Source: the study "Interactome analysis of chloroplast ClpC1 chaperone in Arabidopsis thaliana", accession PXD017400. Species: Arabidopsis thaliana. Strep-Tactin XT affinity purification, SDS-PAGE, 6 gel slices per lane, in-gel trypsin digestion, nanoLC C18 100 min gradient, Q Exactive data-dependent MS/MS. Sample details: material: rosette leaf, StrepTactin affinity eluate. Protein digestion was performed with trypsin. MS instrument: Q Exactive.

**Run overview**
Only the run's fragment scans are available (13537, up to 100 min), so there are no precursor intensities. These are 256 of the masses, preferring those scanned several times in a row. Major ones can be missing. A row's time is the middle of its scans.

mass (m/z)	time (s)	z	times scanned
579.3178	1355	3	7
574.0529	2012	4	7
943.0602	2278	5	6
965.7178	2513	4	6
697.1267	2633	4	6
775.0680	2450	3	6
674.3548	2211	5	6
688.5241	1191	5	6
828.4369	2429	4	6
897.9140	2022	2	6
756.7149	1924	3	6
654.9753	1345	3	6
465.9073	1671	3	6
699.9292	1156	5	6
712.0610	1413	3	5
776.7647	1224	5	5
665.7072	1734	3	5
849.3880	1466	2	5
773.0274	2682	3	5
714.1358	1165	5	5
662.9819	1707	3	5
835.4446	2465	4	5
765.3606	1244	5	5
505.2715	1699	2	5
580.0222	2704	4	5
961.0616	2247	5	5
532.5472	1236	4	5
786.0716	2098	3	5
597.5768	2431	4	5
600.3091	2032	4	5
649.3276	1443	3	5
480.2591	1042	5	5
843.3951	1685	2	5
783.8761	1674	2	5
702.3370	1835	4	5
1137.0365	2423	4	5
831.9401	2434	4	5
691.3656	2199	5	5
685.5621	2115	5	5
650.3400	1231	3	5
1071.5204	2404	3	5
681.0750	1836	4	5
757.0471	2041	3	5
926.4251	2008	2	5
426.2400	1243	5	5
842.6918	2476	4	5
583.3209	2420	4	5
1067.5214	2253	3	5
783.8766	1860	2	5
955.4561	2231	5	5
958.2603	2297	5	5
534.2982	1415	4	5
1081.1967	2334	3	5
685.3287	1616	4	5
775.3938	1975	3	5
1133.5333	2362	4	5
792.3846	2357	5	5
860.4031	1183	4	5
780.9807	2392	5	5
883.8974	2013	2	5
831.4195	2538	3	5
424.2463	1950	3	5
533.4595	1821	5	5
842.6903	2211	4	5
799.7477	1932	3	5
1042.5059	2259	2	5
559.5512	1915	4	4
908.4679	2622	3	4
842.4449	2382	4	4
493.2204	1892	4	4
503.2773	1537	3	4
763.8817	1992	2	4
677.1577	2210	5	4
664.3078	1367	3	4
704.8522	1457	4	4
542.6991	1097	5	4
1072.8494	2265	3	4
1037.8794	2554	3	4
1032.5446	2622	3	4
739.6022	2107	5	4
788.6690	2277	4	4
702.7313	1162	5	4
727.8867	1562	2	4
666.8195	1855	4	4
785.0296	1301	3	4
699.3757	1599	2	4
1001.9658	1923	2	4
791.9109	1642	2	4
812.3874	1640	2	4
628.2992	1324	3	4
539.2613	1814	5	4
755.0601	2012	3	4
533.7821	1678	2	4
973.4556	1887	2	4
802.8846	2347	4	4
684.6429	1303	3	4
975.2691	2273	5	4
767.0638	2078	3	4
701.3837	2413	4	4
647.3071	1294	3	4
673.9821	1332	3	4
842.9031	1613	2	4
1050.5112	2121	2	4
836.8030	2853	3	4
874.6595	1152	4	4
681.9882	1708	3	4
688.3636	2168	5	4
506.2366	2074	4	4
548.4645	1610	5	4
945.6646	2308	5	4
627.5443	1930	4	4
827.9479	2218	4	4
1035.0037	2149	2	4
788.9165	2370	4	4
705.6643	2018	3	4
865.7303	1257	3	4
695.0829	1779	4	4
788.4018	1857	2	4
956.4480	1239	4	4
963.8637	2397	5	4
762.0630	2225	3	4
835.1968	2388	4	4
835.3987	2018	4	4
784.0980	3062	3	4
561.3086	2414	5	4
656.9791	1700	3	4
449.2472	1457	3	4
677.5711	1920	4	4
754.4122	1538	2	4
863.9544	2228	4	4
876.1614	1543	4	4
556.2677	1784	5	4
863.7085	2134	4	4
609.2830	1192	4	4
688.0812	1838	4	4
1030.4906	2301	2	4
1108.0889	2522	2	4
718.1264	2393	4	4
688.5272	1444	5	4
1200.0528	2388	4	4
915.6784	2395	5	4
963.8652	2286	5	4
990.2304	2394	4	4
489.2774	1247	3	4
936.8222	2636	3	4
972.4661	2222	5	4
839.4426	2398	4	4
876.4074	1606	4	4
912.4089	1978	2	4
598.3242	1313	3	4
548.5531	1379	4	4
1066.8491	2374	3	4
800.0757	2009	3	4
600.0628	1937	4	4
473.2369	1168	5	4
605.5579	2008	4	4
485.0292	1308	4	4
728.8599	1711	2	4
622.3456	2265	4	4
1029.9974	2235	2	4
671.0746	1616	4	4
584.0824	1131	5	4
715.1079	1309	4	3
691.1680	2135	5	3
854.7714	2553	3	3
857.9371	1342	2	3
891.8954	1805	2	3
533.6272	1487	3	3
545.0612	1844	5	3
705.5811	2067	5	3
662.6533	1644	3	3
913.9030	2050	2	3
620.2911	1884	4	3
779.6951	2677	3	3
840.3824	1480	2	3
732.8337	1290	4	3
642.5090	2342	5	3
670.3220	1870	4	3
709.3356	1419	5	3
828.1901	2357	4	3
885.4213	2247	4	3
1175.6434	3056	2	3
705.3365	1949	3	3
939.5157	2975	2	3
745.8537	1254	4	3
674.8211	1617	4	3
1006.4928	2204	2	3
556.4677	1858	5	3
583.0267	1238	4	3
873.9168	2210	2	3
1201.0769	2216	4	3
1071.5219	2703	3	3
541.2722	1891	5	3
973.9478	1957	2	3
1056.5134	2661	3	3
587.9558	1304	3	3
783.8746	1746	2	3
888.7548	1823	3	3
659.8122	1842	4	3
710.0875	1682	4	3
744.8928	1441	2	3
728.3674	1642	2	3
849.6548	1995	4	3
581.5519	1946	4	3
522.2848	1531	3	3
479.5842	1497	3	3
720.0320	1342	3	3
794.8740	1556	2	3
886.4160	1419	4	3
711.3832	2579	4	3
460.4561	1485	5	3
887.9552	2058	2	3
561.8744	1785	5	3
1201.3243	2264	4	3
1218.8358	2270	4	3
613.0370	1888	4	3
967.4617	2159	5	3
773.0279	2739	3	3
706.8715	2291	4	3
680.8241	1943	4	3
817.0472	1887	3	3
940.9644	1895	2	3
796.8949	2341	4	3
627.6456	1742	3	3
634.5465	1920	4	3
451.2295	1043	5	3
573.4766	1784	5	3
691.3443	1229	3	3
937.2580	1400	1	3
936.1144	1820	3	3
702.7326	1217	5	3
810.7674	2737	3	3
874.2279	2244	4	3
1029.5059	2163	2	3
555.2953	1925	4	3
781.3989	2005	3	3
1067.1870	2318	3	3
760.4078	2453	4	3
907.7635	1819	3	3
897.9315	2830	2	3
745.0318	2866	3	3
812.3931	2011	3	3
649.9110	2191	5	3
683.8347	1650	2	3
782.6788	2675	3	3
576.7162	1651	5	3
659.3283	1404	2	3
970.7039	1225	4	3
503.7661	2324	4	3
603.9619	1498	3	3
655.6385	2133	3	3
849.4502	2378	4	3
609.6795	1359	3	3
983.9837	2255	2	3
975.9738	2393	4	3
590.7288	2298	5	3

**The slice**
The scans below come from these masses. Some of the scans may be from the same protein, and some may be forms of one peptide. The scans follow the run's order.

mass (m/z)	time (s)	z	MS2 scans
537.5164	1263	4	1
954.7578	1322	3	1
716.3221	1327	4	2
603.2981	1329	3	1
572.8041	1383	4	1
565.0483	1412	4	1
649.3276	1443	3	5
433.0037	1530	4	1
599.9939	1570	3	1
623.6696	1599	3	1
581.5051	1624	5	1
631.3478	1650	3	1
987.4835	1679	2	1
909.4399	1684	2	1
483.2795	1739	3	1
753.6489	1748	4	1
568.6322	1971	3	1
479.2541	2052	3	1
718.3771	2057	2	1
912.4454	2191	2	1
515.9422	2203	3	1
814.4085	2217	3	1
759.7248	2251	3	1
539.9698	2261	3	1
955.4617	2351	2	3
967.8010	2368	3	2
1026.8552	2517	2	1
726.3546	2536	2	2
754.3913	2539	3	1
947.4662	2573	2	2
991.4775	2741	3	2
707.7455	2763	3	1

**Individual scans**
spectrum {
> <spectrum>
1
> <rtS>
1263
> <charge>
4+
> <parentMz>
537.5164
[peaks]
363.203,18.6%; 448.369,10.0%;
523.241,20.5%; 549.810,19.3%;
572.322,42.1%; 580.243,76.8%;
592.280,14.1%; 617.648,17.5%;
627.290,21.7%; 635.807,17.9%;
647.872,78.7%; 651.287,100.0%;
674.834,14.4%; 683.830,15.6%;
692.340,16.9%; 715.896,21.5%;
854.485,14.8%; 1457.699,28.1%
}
What each peak is: y3 +TSR = 363.203, y5 +GC(cam) = 580.243, y6 +A = 651.287, b10^2 = 592.280, b11^2 +S = 635.807, b12^2 +I = 692.340, b11-NH3^2 = 627.290, b12-NH3^2 = 683.830
Peptide: EVM(ox)HNKNNVTSIIAGC(cam)TSR [good, 90%]

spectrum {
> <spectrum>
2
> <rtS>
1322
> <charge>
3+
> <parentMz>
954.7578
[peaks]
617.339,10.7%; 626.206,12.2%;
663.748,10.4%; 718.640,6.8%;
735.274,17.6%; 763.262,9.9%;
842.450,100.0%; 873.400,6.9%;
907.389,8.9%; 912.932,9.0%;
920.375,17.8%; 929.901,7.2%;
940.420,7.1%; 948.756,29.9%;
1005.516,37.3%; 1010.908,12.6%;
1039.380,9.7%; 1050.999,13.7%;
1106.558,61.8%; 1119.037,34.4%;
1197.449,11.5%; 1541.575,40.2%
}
What each peak is: y6 = 617.339, y8 +PQ = 842.450, y9 +Y = 1005.516, y10 +T = 1106.558, y21^2 = 1119.037, y24^3 +DEH = 873.400, b5 = 626.206, b6 +H = 763.262, b8 +FE = 1039.380, b10 +AS = 1197.449, b11^2 +E = 663.748, b14 +SGA = 1541.575, b18^2 = 1010.908, b17-H2O^2 = 920.375, a6 = 735.274, prec-H2O^3 = 948.756
Peptide: (ac)-SDDEHHFEASESGASKTYPQSAGNIR [good, 90%]

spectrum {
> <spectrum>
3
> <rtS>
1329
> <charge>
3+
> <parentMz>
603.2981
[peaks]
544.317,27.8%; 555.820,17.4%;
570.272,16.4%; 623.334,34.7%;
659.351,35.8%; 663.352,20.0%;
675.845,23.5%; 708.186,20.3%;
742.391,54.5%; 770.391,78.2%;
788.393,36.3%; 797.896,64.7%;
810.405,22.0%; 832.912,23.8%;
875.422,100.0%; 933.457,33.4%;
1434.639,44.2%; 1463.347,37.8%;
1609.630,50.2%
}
What each peak is: y4 = 544.317, y5 +D = 659.351, y6 +E = 788.393, y7 +S = 875.422, b6 = 623.334, b7 +F = 770.391, b8 +Y = 933.457
Peptide: SGPRPQFYSEDQQIR [good, 90%]

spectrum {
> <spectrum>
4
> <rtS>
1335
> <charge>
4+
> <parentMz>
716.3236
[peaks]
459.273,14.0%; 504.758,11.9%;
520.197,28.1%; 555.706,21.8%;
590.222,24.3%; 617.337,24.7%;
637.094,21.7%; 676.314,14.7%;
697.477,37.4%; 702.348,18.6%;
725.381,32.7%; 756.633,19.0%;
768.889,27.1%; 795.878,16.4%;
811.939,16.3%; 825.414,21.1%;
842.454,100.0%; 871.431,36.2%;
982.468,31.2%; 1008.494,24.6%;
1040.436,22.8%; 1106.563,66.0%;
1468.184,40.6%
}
Same neutral mass as scan 2, at another charge and at about the same time. Recurring here: scan 2's y6, y8 and y10.
What each peak is: y4 = 459.273, y6 +SA = 617.337, y8 +PQ = 842.454, y10 +TY = 1106.563, y14^2 = 725.381, y15^2 +S = 768.889, b8^2 = 520.197, b9^2 +A = 555.706, y8-NH3 = 825.414, b10-H2O^2 = 590.222
Peptide: (ac)-SDDEHHFEASESGASKTYPQSAGNIR [good, 90%]

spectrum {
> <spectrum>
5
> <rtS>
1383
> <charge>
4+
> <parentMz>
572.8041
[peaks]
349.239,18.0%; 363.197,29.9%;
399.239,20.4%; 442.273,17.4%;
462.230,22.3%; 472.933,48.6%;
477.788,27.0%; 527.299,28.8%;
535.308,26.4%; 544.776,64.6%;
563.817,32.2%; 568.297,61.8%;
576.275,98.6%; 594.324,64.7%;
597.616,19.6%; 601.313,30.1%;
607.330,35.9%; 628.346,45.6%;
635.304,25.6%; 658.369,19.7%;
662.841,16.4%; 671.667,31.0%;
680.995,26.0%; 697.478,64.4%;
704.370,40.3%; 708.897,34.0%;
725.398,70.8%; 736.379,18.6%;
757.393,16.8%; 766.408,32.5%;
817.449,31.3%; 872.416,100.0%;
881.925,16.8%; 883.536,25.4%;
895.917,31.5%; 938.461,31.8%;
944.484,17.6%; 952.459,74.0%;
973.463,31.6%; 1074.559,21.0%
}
What each peak is: y4 = 462.230, y5 +N = 576.275, y6 +K = 704.370, y7 +L = 817.449, y9 +EQ = 1074.559, y10^2 +I = 594.324, y11^2 +K = 658.369, y12^2 +T = 708.897, y12^3 = 472.933, y13^2 +D = 766.408, b3 +RLE = 399.239, b4 +Q = 527.299, b6 +ET = 757.393, b7 +D = 872.416, b8 +T = 973.463, b12^2 = 736.379, prec-H2O^4 = 568.297
Peptide: RLEQETDTKIEQLKNEASR [firm, 98%]

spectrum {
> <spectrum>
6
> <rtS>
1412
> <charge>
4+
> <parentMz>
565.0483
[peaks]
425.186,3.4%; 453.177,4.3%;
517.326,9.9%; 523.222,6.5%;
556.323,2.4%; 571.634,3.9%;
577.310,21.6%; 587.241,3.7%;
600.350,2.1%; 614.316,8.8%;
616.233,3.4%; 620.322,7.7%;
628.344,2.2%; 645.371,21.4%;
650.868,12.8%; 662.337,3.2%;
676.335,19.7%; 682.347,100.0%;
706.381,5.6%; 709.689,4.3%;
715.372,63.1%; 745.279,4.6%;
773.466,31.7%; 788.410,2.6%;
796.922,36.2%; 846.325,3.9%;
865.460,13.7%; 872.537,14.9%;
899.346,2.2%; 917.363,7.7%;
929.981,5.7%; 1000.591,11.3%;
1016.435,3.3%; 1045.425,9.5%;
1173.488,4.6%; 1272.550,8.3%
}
What each peak is: y5 = 645.371, y6 +K = 773.466, y7 +V = 872.537, y8 +Q = 1000.591, y10^2 +AQ = 600.350, y11^2 +T = 650.868, y13^2 +YE = 796.922, y14^2 +H = 865.460, y14^3 = 577.310, y15^2 +E = 929.981, y15^3 = 620.322, y17^3 +GE = 682.347, y18^3 +V = 715.372, y5-NH3 = 628.344, y9-NH3^2 = 556.323, y12-H2O^2 = 706.381, y13-NH3^2 = 788.410, int GEEH = 453.177
Peptide: IVGEEHYETAQQVKQTLQR [firm, 99%]

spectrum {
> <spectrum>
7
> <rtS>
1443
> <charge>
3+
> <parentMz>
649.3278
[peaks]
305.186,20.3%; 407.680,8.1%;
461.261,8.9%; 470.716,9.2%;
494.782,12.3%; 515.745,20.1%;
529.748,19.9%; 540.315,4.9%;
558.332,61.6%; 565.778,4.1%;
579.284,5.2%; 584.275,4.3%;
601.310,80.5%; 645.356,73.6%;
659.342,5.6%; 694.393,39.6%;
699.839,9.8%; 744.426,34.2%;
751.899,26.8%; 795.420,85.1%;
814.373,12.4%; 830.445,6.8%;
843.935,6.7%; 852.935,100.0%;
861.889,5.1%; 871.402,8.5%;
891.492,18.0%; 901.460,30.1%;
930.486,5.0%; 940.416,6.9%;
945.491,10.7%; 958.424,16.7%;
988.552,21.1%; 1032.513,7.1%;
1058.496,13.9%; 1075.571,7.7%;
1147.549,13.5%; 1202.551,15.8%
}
What each peak is: y3 +ASK = 305.186, y6 +PGV = 558.332, y7 +S = 645.356, y8 +V = 744.426, y9 +F = 891.492, y10 +P = 988.552, y10^2 = 494.782, y11 +S = 1075.571, y14^2 +GRV = 694.393, y15^2 +D = 751.899, y16^2 +S = 795.420, y17^2 +D = 852.935, y18^2 +P = 901.460, y18^3 = 601.310, b9 = 871.402, b10 +S = 958.424, b12 +PF = 1202.551, y6-H2O = 540.315, y17-H2O^2 = 843.935, b10-H2O = 940.416, b10-H2O^2 = 470.716
Peptide: SGPDSDGRVSPFVSPGVASK [firm, 99%]

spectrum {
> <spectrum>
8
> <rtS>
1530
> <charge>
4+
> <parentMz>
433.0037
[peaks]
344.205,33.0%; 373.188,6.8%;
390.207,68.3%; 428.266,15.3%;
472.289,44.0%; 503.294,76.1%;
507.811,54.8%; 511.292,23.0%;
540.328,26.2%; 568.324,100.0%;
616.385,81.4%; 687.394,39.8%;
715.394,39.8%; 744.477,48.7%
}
What each peak is: y4 = 390.207, y5 +I = 503.294, y6 +I = 616.385, y7 +K = 744.477, y9^2 +AQ = 472.289, y10^2 +A = 507.811, b5 = 511.292, b6 +G = 568.324, b7 +F = 715.394, y4-NH3 = 373.188, y8-NH3^2 = 428.266, a6 = 540.328, a7 = 687.394
Peptide: SRLPGGFAAQKIIGTGR [firm, 99%]

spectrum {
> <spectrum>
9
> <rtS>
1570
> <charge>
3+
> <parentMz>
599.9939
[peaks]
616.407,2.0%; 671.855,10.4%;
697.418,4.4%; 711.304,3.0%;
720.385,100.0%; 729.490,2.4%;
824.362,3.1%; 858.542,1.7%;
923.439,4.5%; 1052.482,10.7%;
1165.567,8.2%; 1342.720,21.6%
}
What each peak is: y5 = 616.407, y6 +I = 729.490, y7 +E = 858.542, y11 = 1342.720, y11^2 = 671.855, y12^2 +P = 720.385
Peptide: TVSAPPEEEEIVELKK [good, 90%]

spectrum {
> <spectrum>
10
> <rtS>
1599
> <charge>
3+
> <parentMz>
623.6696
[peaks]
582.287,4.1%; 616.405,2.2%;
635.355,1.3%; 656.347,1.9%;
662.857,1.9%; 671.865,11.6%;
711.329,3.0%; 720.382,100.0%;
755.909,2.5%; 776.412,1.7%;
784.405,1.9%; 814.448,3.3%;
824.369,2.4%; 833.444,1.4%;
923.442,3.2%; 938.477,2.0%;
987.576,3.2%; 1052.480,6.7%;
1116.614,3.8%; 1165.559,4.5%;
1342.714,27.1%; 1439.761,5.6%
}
Compared with scan 9, this peptide measures about 71.03 Da heavier. The peaks in common include that scan's y5, y11, y11^2 and y12^2.
What each peak is: y5 = 616.405, y8 +EEI = 987.576, y9 +E = 1116.614, y11 +PE = 1342.714, y11^2 = 671.865, y12 +P = 1439.761, y12^2 = 720.382, y13^2 +A = 755.909, y11-H2O^2 = 662.857
Peptide: ATVSAPPEEEEIVELKK [good, 90%]

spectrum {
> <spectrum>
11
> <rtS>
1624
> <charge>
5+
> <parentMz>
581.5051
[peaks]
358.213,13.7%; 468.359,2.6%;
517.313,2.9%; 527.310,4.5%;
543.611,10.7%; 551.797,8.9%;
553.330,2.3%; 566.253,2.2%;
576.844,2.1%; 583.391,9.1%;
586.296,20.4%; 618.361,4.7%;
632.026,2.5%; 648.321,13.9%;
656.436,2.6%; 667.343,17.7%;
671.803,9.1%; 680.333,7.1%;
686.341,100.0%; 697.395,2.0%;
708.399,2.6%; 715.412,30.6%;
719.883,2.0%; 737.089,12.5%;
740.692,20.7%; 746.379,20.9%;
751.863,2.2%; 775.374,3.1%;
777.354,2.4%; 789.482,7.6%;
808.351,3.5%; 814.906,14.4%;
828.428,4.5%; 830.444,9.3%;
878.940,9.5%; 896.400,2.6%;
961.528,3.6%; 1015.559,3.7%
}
What each peak is: y4 = 517.313, y5 +T = 618.361, y6 +P = 715.412, y6^2 = 358.213, y7 +D = 830.444, y9 +GK = 1015.559, y10^2 +S = 551.797, y15^2 = 746.379, y16^2 +H = 814.906, y16^3 = 543.611, y18^2 +GA = 878.940, y18^3 = 586.296, y19^3 +W = 648.321, y21^3 +GG = 686.341, y22^3 +Y = 740.692, b4 = 468.359, b5 +D = 583.391, b9 = 961.528, y6-H2O = 697.395
Peptide: KIIIDTYGGWGAHGGGAFSGKDPTKVDR [firm, 99%]

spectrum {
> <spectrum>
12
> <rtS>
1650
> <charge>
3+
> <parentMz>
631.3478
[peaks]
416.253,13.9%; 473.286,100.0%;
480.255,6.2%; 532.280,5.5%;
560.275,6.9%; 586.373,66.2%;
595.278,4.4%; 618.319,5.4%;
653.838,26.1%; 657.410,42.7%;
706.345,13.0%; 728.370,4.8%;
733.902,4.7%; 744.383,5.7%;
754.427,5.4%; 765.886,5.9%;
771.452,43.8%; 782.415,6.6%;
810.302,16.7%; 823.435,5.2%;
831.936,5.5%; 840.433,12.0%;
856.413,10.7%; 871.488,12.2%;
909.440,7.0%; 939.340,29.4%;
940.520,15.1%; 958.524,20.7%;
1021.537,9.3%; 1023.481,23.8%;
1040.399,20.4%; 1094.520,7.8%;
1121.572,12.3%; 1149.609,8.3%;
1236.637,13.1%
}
What each peak is: y5 = 473.286, y6 +L = 586.373, y7 +A = 657.410, y8 +N = 771.452, y10 +SY = 1021.537, y12 +GA = 1149.609, y13 +S = 1236.637, y17^2 = 840.433, b9 = 871.488, b10 +S = 958.524, b11 +Y = 1121.572, b12^2 +N = 618.319, b13^2 +A = 653.838, y8-NH3 = 754.427, y17-NH3^2 = 831.936, b10-H2O = 940.520
Peptide: VLVDKTSGASYNALGLAGR [firm, 99%]

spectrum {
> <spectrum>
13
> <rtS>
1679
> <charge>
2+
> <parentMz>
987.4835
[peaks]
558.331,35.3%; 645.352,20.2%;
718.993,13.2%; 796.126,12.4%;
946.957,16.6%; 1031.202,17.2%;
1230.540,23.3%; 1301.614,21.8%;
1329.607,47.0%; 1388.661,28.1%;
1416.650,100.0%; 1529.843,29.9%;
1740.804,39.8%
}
What each peak is: y6 = 558.331, y7 +S = 645.352, b12 = 1230.540, b13 +V = 1329.607, b14 +S = 1416.650, b18 = 1740.804, a13 = 1301.614
Peptide: (fo)-SGPDSDGRVSPFVSPGVASK [speculative, 20%] or S(fo)GPDSDGRVSPFVSPGVASK [speculative, 5%] or SGPDS(fo)DGRVSPFVSPGVASK [speculative, 5%] or SGPDSDGRVS(fo)PFVSPGVASK [speculative, 5%]

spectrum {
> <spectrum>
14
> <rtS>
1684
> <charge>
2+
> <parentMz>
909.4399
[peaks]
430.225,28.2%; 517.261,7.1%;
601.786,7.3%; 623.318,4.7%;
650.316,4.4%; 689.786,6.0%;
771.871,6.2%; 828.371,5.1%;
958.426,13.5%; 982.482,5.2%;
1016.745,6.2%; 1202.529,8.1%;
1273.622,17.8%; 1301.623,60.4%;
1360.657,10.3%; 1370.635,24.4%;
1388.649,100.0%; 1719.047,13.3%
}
Compared with scan 7, the neutral mass is about 128.10 Da lighter. Shared peaks include that scan's b10 and b12. Shifted by that mass: that scan's y6 to 430.225 (y5 here), y7 to 517.261 (y6 here).
What each peak is: y5 = 430.225, y6 +S = 517.261, b10 = 958.426, b12 +PF = 1202.529, b12^2 = 601.786, b13 +V = 1301.623, b14 +S = 1388.649, b16^2 +PG = 771.871, b14-H2O = 1370.635, a13 = 1273.622, a14 = 1360.657
Peptide: SGPDSDGRVSPFVSPGVAS [good, 90%]

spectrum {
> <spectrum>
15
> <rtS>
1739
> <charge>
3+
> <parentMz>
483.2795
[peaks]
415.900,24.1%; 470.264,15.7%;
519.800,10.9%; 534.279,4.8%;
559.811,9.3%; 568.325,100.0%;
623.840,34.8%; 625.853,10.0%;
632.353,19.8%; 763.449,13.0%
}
What each peak is: y7^2 = 470.264, y8^2 +V = 519.800, y9^2 +P = 568.325, y10^2 +Q = 632.353, y4-NH3 = 534.279, y9-NH3^2 = 559.811, y10-NH3^2 = 623.840
Peptide: ALQPVFQIYGRR [good, 90%]

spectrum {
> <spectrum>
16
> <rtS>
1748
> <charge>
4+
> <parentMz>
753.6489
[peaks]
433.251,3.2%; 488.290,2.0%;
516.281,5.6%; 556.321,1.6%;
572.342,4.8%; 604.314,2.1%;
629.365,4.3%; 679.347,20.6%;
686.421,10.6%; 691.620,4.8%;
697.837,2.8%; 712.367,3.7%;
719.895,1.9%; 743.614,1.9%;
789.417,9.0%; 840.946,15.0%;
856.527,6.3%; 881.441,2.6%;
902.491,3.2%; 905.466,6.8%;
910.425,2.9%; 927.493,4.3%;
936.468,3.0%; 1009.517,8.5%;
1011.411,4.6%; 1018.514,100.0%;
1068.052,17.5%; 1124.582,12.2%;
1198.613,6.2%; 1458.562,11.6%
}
What each peak is: y5 = 572.342, y15^2 = 840.946, y16^2 +E = 905.466, y18^2 +PE = 1018.514, y18^3 = 679.347, y19^2 +V = 1068.052, y19^3 = 712.367, y20^2 +I = 1124.582, y25^4 = 691.620, y18-H2O^2 = 1009.517, int PVTAF = 516.281, int PVTAFI = 629.365
Peptide: TFPVTAFIVPEEPAKEEPAKEEPAKEK [tentative, 60%]

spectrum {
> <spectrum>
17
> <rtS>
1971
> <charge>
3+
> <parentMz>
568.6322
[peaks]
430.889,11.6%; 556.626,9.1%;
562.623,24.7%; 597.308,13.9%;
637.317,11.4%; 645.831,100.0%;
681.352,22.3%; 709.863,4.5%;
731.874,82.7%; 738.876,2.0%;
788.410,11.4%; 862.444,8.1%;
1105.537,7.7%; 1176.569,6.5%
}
What each peak is: y10^2 = 597.308, y11^2 +P = 645.831, y12^2 +A = 681.352, y13^2 +T = 731.874, y14^2 +L = 788.410, y7-NH3 = 862.444, y9-NH3 = 1105.537, y10-NH3 = 1176.569, y11-NH3^2 = 637.317, prec-H2O^3 = 562.623
Peptide: QLTAPAGWSGRFWAR [good, 90%]

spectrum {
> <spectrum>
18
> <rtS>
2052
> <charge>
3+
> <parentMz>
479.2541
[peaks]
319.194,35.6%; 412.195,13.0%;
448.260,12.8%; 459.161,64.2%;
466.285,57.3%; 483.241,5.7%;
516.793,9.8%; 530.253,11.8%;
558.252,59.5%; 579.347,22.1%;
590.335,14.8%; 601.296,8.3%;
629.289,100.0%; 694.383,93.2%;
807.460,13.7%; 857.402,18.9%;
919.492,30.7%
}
What each peak is: y3 +TAK = 319.194, y5 +IF = 579.347, y6 +D = 694.383, y7 +I = 807.460, b4 = 558.252, b5 +A = 629.289, b7 +ID = 857.402, y4-H2O = 448.260, a4 = 530.253, a5 = 601.296
Peptide: C(pam)HFVAIDIFTAK [speculative, 35%]

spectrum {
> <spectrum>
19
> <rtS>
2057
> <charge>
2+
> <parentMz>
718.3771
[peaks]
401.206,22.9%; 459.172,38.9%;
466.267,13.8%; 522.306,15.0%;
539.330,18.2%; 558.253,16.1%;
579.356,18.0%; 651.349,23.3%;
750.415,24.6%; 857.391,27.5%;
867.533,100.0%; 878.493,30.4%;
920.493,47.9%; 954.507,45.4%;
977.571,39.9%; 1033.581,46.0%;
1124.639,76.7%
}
What each peak is: y4 = 466.267, y5 +I = 579.356, y8 +AID = 878.493, y9 +V = 977.571, y10 +F = 1124.639, b3 +C(pam)HF = 459.172, b4 +V = 558.253, b7 +AID = 857.391
Peptide: C(pam)HFVAIDIFTAK [tentative, 40%]

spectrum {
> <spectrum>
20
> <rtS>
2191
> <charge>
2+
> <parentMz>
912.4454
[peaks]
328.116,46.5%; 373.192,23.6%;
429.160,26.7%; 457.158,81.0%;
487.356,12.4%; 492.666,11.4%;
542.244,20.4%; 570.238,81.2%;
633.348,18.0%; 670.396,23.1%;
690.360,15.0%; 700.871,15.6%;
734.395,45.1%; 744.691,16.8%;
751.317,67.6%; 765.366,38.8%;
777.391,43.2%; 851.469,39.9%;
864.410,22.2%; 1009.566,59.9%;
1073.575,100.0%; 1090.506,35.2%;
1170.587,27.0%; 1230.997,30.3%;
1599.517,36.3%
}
What each peak is: y6 = 751.317, y7 +I = 864.410, y9 +PE = 1090.506, b3 +PM(ox)K = 373.192, b5 +FL = 633.348, b6 +T = 734.395, b9 +PEI = 1073.575, b13^2 = 765.366, b6-CH4SO = 670.396, int PDD = 328.116, int PDDE = 457.158
Peptide: PM(ox)KFLTPEIPDDEIY [good, 90%]

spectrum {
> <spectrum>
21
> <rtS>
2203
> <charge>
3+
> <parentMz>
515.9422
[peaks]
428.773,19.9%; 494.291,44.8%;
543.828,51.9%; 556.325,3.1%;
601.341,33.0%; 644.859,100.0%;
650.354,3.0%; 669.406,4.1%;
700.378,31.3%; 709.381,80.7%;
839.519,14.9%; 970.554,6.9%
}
What each peak is: y7^2 = 428.773, y8^2 +M = 494.291, y9^2 +V = 543.828, y10^2 +D = 601.341, y11^2 +S = 644.859, y12^2 +E = 709.381, y4-NH3 = 556.325, y5-NH3 = 669.406, y7-NH3 = 839.519, y8-NH3 = 970.554, y12-H2O^2 = 700.378
Peptide: GAESDVMGLLLRER [good, 90%]

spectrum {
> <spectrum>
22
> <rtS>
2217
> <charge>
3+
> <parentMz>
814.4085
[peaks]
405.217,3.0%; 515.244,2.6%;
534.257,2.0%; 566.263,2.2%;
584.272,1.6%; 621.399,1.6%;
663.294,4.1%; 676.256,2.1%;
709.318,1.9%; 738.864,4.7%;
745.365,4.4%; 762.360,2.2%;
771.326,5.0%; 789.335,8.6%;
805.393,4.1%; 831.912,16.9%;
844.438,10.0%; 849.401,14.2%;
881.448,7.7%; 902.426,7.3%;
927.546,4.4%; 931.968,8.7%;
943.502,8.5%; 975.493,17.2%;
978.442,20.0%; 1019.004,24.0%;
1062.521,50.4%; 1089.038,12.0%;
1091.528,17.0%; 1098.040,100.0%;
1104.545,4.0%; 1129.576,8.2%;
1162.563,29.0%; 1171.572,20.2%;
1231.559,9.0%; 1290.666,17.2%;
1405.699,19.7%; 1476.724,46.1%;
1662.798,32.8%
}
What each peak is: y4 = 534.257, y5 +E = 663.294, y6 +V = 762.360, y7 +S = 849.401, y8 +E = 978.442, y9 +I = 1091.528, y10 +A = 1162.563, y11 +K = 1290.666, y12 +D = 1405.699, y13 +A = 1476.724, y13^2 = 738.864, y15 +SV = 1662.798, y15^2 = 831.912, y16^2 +V = 881.448, y17^2 +T = 931.968, y18^2 +S = 975.493, y20^2 +SS = 1062.521, y21^2 +A = 1098.040, y22^2 +F = 1171.572, b4 = 405.217, b20^2 = 1019.004, y21-H2O^2 = 1089.038
Peptide: VFASSSTVSVADKAIESVEETER [firm, 99%]

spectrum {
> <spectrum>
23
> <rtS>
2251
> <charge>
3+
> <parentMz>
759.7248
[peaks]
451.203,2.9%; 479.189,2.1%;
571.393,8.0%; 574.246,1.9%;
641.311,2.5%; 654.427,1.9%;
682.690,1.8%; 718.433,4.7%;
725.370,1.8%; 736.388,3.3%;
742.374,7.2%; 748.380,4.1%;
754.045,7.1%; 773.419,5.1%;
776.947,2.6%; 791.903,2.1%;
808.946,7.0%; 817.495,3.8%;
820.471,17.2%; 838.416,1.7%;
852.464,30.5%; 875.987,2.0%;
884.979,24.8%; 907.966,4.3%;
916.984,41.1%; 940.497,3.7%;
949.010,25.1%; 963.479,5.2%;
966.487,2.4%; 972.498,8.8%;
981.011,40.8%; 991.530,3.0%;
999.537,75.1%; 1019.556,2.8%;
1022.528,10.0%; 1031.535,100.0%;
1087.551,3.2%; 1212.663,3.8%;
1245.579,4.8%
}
What each peak is: y5 = 571.393, y6 +M(ox) = 718.433, y7 +V = 817.495, y9 +SD = 1019.556, y14^2 = 773.419, y15^2 +A = 808.946, y16^2 +S = 852.464, y17^2 +E = 916.984, y18^2 +Q = 981.011, y19^2 +T = 1031.535, b5 = 574.246, y6-CH4SO = 654.427, y12-CH4SO = 1212.663, y15-CH4SO^2 = 776.947, y17-CH4SO^2 = 884.979, y17-H2O^2 = 907.966, y18-CH4SO^2 = 949.010, y18-NH3^2 = 972.498, y19-CH4SO^2 = 999.537, y19-H2O^2 = 1022.528, prec-NH3^3 = 754.045
Peptide: SQTQESAIRGAESDVM(ox)GLLLR [firm, 99%]

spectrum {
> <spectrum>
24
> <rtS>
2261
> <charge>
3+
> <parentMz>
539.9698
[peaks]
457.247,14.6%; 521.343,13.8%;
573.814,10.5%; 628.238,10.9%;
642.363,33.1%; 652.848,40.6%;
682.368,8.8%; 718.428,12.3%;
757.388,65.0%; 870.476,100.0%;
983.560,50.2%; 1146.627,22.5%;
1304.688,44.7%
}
What each peak is: y3 +YFK = 457.247, y5 +GK = 642.363, y6 +D = 757.388, y7 +L = 870.476, y8 +L = 983.560, y9 +Y = 1146.627, y9^2 = 573.814, y11 +GT = 1304.688, y11^2 = 652.848
Peptide: LSIGTYLLDGKYFK [firm, 99%]

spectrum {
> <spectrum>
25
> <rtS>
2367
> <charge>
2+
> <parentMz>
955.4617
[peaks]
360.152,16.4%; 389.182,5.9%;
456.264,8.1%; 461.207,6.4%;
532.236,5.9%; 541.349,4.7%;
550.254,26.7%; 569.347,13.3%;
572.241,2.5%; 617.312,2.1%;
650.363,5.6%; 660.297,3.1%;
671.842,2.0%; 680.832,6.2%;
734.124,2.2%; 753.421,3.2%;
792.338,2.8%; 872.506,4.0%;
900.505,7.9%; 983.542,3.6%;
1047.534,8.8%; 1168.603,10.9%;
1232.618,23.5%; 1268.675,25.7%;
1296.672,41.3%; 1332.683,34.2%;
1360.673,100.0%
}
What each peak is: y5 = 550.254, b4 = 456.264, b5 +L = 569.347, b7 +PS = 753.421, b8 +F = 900.505, b9 +M(ox) = 1047.534, b11 +GQ = 1232.618, b12 +Q = 1360.673, b12^2 = 680.832, y5-H2O = 532.236, y6-H2O = 660.297, b9-CH4SO = 983.542, b12-CH4SO = 1296.672, b12-H2O^2 = 671.842, a5 = 541.349, a8 = 872.506, a12 = 1332.683, int PFDT = 461.207
Peptide: DALRLPSFM(ox)GQQPFDTA [good, 90%]

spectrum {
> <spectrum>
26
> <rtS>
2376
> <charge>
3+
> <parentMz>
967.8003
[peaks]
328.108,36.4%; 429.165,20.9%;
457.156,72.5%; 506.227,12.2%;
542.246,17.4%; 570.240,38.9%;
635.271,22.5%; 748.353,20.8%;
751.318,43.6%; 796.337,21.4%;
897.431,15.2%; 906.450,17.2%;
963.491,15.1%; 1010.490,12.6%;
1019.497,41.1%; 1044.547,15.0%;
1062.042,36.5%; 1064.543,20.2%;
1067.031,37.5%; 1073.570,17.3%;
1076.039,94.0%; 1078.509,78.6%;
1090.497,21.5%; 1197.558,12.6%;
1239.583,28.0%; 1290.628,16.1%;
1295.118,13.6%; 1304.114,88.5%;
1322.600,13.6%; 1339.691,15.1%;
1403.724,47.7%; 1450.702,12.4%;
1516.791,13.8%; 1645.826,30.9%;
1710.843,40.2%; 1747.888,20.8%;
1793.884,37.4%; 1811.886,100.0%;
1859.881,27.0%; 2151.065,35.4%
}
Relative to scan 20, the neutral mass is about 1077.50 Da heavier. The peaks in common include scan 20's y6 and y9. Shifted by that mass, divided by the ion's charge: scan 20's b3 to 1450.702 (b12 here), b5 to 1710.843 (b14 here), b6 to 1811.886 (b15 here), b9 to 2151.065 (b18 here), b13^2 to 1304.114 (b22^2 here).
What each peak is: y6 = 751.318, y9 +PEI = 1090.497, b4 = 506.227, b5 +E = 635.271, b6 +I = 748.353, b9 +SKD = 1078.509, b11 +PM(ox) = 1322.600, b12 +K = 1450.702, b14 +FL = 1710.843, b15 +T = 1811.886, b15^2 = 906.450, b17^2 +PE = 1019.497, b18 +I = 2151.065, b18^2 = 1076.039, b21^2 +PDD = 1239.583, b22^2 +E = 1304.114, b15-CH4SO = 1747.888, b15-H2O = 1793.884, b17-H2O^2 = 1010.490, b18-H2O^2 = 1067.031, b22-H2O^2 = 1295.118, int PDDE = 457.156, int PDDEI = 570.240
Peptide: VNYEEISKDPM(ox)KFLTPEIPDDEIY [firm, 99%]

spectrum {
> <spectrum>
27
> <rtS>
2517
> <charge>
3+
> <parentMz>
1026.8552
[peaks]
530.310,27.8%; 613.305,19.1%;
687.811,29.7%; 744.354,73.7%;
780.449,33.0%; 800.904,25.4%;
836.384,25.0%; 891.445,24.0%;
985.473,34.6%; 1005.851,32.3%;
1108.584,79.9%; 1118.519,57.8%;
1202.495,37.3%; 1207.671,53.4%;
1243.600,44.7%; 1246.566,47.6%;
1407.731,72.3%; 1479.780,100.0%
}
What each peak is: y5 = 530.310, y7 +HI = 780.449, y10 +EAQ = 1108.584, y11 +V = 1207.671, y13 +AE = 1407.731, b10 = 1118.519, b11 +Q = 1246.566, b12^2 +Q = 687.811, b13^2 +L = 744.354, b14^2 +L = 800.904
Peptide: (ac)-M(ox)ESNRGQGSIQQLLAAEVEAQHIVNAAR [good, 90%]

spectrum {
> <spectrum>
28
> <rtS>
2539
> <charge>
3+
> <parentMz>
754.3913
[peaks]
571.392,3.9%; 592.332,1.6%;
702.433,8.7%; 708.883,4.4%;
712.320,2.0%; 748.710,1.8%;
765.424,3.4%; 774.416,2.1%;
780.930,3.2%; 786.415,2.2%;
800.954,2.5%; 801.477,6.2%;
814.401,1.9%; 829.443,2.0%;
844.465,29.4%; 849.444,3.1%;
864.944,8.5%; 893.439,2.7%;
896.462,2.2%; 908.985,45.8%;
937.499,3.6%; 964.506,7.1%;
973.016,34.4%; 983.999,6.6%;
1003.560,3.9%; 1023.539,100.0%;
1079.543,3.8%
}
Against scan 23, this peptide measures about 16.00 Da lighter. Recurring here: scan 23's y5. Moved by the same mass, divided by the ion's charge: that scan's y6 to 702.433, y9 to 1003.560, y14^2 to 765.424, y15^2 to 800.954, y16^2 to 844.465.
What each peak is: y5 = 571.392, y6 +M = 702.433, y9 +SDV = 1003.560, y13^2 = 708.883, y14^2 +I = 765.424, y15^2 +A = 800.954, y16^2 +S = 844.465, y17^2 +E = 908.985, y18^2 +Q = 973.016, y19^2 +T = 1023.539, y18-NH3^2 = 964.506, prec-NH3^3 = 748.710
Peptide: SQTQESAIRGAESDVMGLLLR [firm, 99%]

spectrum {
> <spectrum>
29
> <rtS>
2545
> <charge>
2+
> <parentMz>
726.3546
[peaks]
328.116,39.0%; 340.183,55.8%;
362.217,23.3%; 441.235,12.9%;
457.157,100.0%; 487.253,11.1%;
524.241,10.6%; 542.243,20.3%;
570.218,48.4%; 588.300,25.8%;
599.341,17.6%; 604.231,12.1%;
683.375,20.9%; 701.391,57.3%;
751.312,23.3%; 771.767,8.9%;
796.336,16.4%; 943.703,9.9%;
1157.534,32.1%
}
What each peak is: y6 = 751.312, b5 = 588.300, b6 +I = 701.391, b10 = 1157.534, b6-H2O = 683.375, int PDD = 328.116, int LTPE = 441.235, int PDDE = 457.157
Peptide: FLTPEIPDDEIY [good, 90%]

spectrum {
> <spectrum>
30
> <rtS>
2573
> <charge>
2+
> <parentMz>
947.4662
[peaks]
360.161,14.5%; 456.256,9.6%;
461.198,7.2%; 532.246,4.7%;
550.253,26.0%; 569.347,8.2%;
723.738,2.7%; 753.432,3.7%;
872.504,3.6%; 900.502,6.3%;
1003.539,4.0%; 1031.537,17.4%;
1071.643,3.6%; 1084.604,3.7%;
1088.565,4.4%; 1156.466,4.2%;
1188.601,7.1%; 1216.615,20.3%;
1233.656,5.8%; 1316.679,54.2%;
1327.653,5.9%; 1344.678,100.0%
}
Compared with scan 25, this peptide measures about 15.99 Da lighter. The peaks in common include that scan's b4, b5, b7, b8 and y5. Shifted by that mass: that scan's b9 to 1031.537, b11 to 1216.615, b12 to 1344.678.
What each peak is: y5 = 550.253, b4 = 456.256, b5 +L = 569.347, b7 +PS = 753.432, b8 +F = 900.502, b9 +M = 1031.537, b10 +G = 1088.565, b11 +Q = 1216.615, b12 +Q = 1344.678, y5-H2O = 532.246, b12-NH3 = 1327.653, a8 = 872.504, a9 = 1003.539, a12 = 1316.679
Peptide: DALRLPSFMGQQPFDTA [firm, 99%]

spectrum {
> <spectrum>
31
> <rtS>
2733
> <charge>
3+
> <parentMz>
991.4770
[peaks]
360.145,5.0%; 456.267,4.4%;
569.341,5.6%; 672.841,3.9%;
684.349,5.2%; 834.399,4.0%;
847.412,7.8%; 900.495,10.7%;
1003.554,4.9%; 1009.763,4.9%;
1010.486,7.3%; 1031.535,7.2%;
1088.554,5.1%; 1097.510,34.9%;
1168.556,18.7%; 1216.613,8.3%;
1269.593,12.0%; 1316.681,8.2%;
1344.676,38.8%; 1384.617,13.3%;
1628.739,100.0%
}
Against scan 30, this peptide measures about 1078.49 Da heavier. Recurring here: scan 30's b5, b8, b9, b10, b11 and b12. Moved by the same mass: scan 30's y5 to 1628.739 (y13 here).
What each peak is: y5 = 684.349, y6 +Y = 847.412, y8 +SY = 1097.510, y10 +TA = 1269.593, y11 +D = 1384.617, y13 +PF = 1628.739, b5 = 569.341, b8 +PSF = 900.495, b9 +M = 1031.535, b10 +G = 1088.554, b11 +Q = 1216.613, b12 +Q = 1344.676, b12^2 = 672.841, a12 = 1316.681
Peptide: DALRLPSFMGQQPFDTASYYAQFYR [firm, 99%]

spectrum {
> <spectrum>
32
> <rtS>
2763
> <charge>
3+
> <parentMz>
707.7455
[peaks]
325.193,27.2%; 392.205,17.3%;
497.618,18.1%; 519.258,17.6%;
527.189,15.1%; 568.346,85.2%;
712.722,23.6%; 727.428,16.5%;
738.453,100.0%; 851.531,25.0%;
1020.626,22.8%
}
What each peak is: y5 = 568.346, y7 +GL = 738.453, y8 +L = 851.531, b6 = 519.258
Peptide: GAAGYVLNSVLGPALGLPLNPK [tentative, 60%]

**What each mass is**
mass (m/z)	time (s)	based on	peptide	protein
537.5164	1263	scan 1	EVM(ox)HNKNNVTSIIAGC(cam)TSR	CLPP4
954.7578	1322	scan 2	(ac)-SDDEHHFEASESGASKTYPQSAGNIR	ELF5A-2
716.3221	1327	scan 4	(ac)-SDDEHHFEASESGASKTYPQSAGNIR	ELF5A-2
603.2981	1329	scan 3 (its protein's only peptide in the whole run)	SGPRPQFYSEDQQIR	PEX5 (rests on one peptide)
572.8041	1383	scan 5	RLEQETDTKIEQLKNEASR	VHA-G1
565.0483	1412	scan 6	IVGEEHYETAQQVKQTLQR	atpB
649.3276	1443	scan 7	SGPDSDGRVSPFVSPGVASK	Flocculation protein (DUF1296) (Q0WUY5)
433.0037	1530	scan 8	SRLPGGFAAQKIIGTGR	RPS9
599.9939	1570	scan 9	TVSAPPEEEEIVELKK	RPS9
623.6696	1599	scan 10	ATVSAPPEEEEIVELKK	RPS9
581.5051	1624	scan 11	KIIIDTYGGWGAHGGGAFSGKDPTKVDR	METK3 (or a close relative)
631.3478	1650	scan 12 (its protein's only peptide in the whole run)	VLVDKTSGASYNALGLAGR	EXL4 (rests on one peptide)
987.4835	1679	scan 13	(fo)-SGPDSDGRVSPFVSPGVASK (only a guess)	Flocculation protein (DUF1296) (Q0WUY5), if the peptide is right
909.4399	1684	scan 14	SGPDSDGRVSPFVSPGVAS	Flocculation protein (DUF1296) (Q0WUY5)
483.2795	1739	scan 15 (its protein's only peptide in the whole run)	ALQPVFQIYGRR	At3g02770 (rests on one peptide)
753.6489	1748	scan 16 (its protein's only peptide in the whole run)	TFPVTAFIVPEEPAKEEPAKEEPAKEK (uncertain)	Uncharacterized protein (A0A178W8C5), if the peptide is right (rests on one peptide)
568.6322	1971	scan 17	QLTAPAGWSGRFWAR	At1g75040
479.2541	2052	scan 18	C(pam)HFVAIDIFTAK (only a guess)	ELF5A-2, if the peptide is right
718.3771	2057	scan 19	C(pam)HFVAIDIFTAK (only a guess)	ELF5A-2, if the peptide is right
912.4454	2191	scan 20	PM(ox)KFLTPEIPDDEIY	CLPP4
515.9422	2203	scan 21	GAESDVMGLLLRER	CLPP4
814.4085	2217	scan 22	VFASSSTVSVADKAIESVEETER	PAP1
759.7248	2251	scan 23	SQTQESAIRGAESDVM(ox)GLLLR	CLPP4
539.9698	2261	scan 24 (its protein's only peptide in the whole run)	LSIGTYLLDGKYFK	CRR42 (rests on one peptide)
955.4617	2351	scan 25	DALRLPSFM(ox)GQQPFDTA	Flocculation protein (DUF1296) (Q0WUY5)
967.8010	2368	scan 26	VNYEEISKDPM(ox)KFLTPEIPDDEIY	CLPP4
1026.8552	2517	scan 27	(ac)-M(ox)ESNRGQGSIQQLLAAEVEAQHIVNAAR	VHA-G1
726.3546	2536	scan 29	FLTPEIPDDEIY	CLPP4
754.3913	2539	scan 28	SQTQESAIRGAESDVMGLLLR	CLPP4
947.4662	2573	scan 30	DALRLPSFMGQQPFDTA	Flocculation protein (DUF1296) (Q0WUY5)
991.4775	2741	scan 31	DALRLPSFMGQQPFDTASYYAQFYR	Flocculation protein (DUF1296) (Q0WUY5)
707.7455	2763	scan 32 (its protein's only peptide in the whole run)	GAAGYVLNSVLGPALGLPLNPK (uncertain)	GSTT3 (or a close relative), if the peptide is right (rests on one peptide)

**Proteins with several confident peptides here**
- Scans 1, 20, 21, 23, 26, 28 and 29: 6 peptides of ATP-dependent Clp protease proteolytic subunit 4, chloroplastic (CLPP4, Q94B60). These scans cover residues 66-88, 202-220 and 269-292 of its 292 residues.
- Scans 5 and 27: 2 peptides of V-type proton ATPase subunit G1 (VHA-G1, O82628). These scans cover residues 1-28 and 74-92 of its 110 residues.
- Scans 7, 14, 25, 30 and 31: 4 peptides of Flocculation protein (DUF1296) (At3g07660, Q0WUY5). These scans cover residues 520-564 of its 841 residues. Scan 13 may belong here too.
- Scans 8, 9 and 10: 3 peptides of Small ribosomal subunit protein uS9c (RPS9, Q9XJ27). These scans cover residues 52-68 and 72-88 of its 208 residues.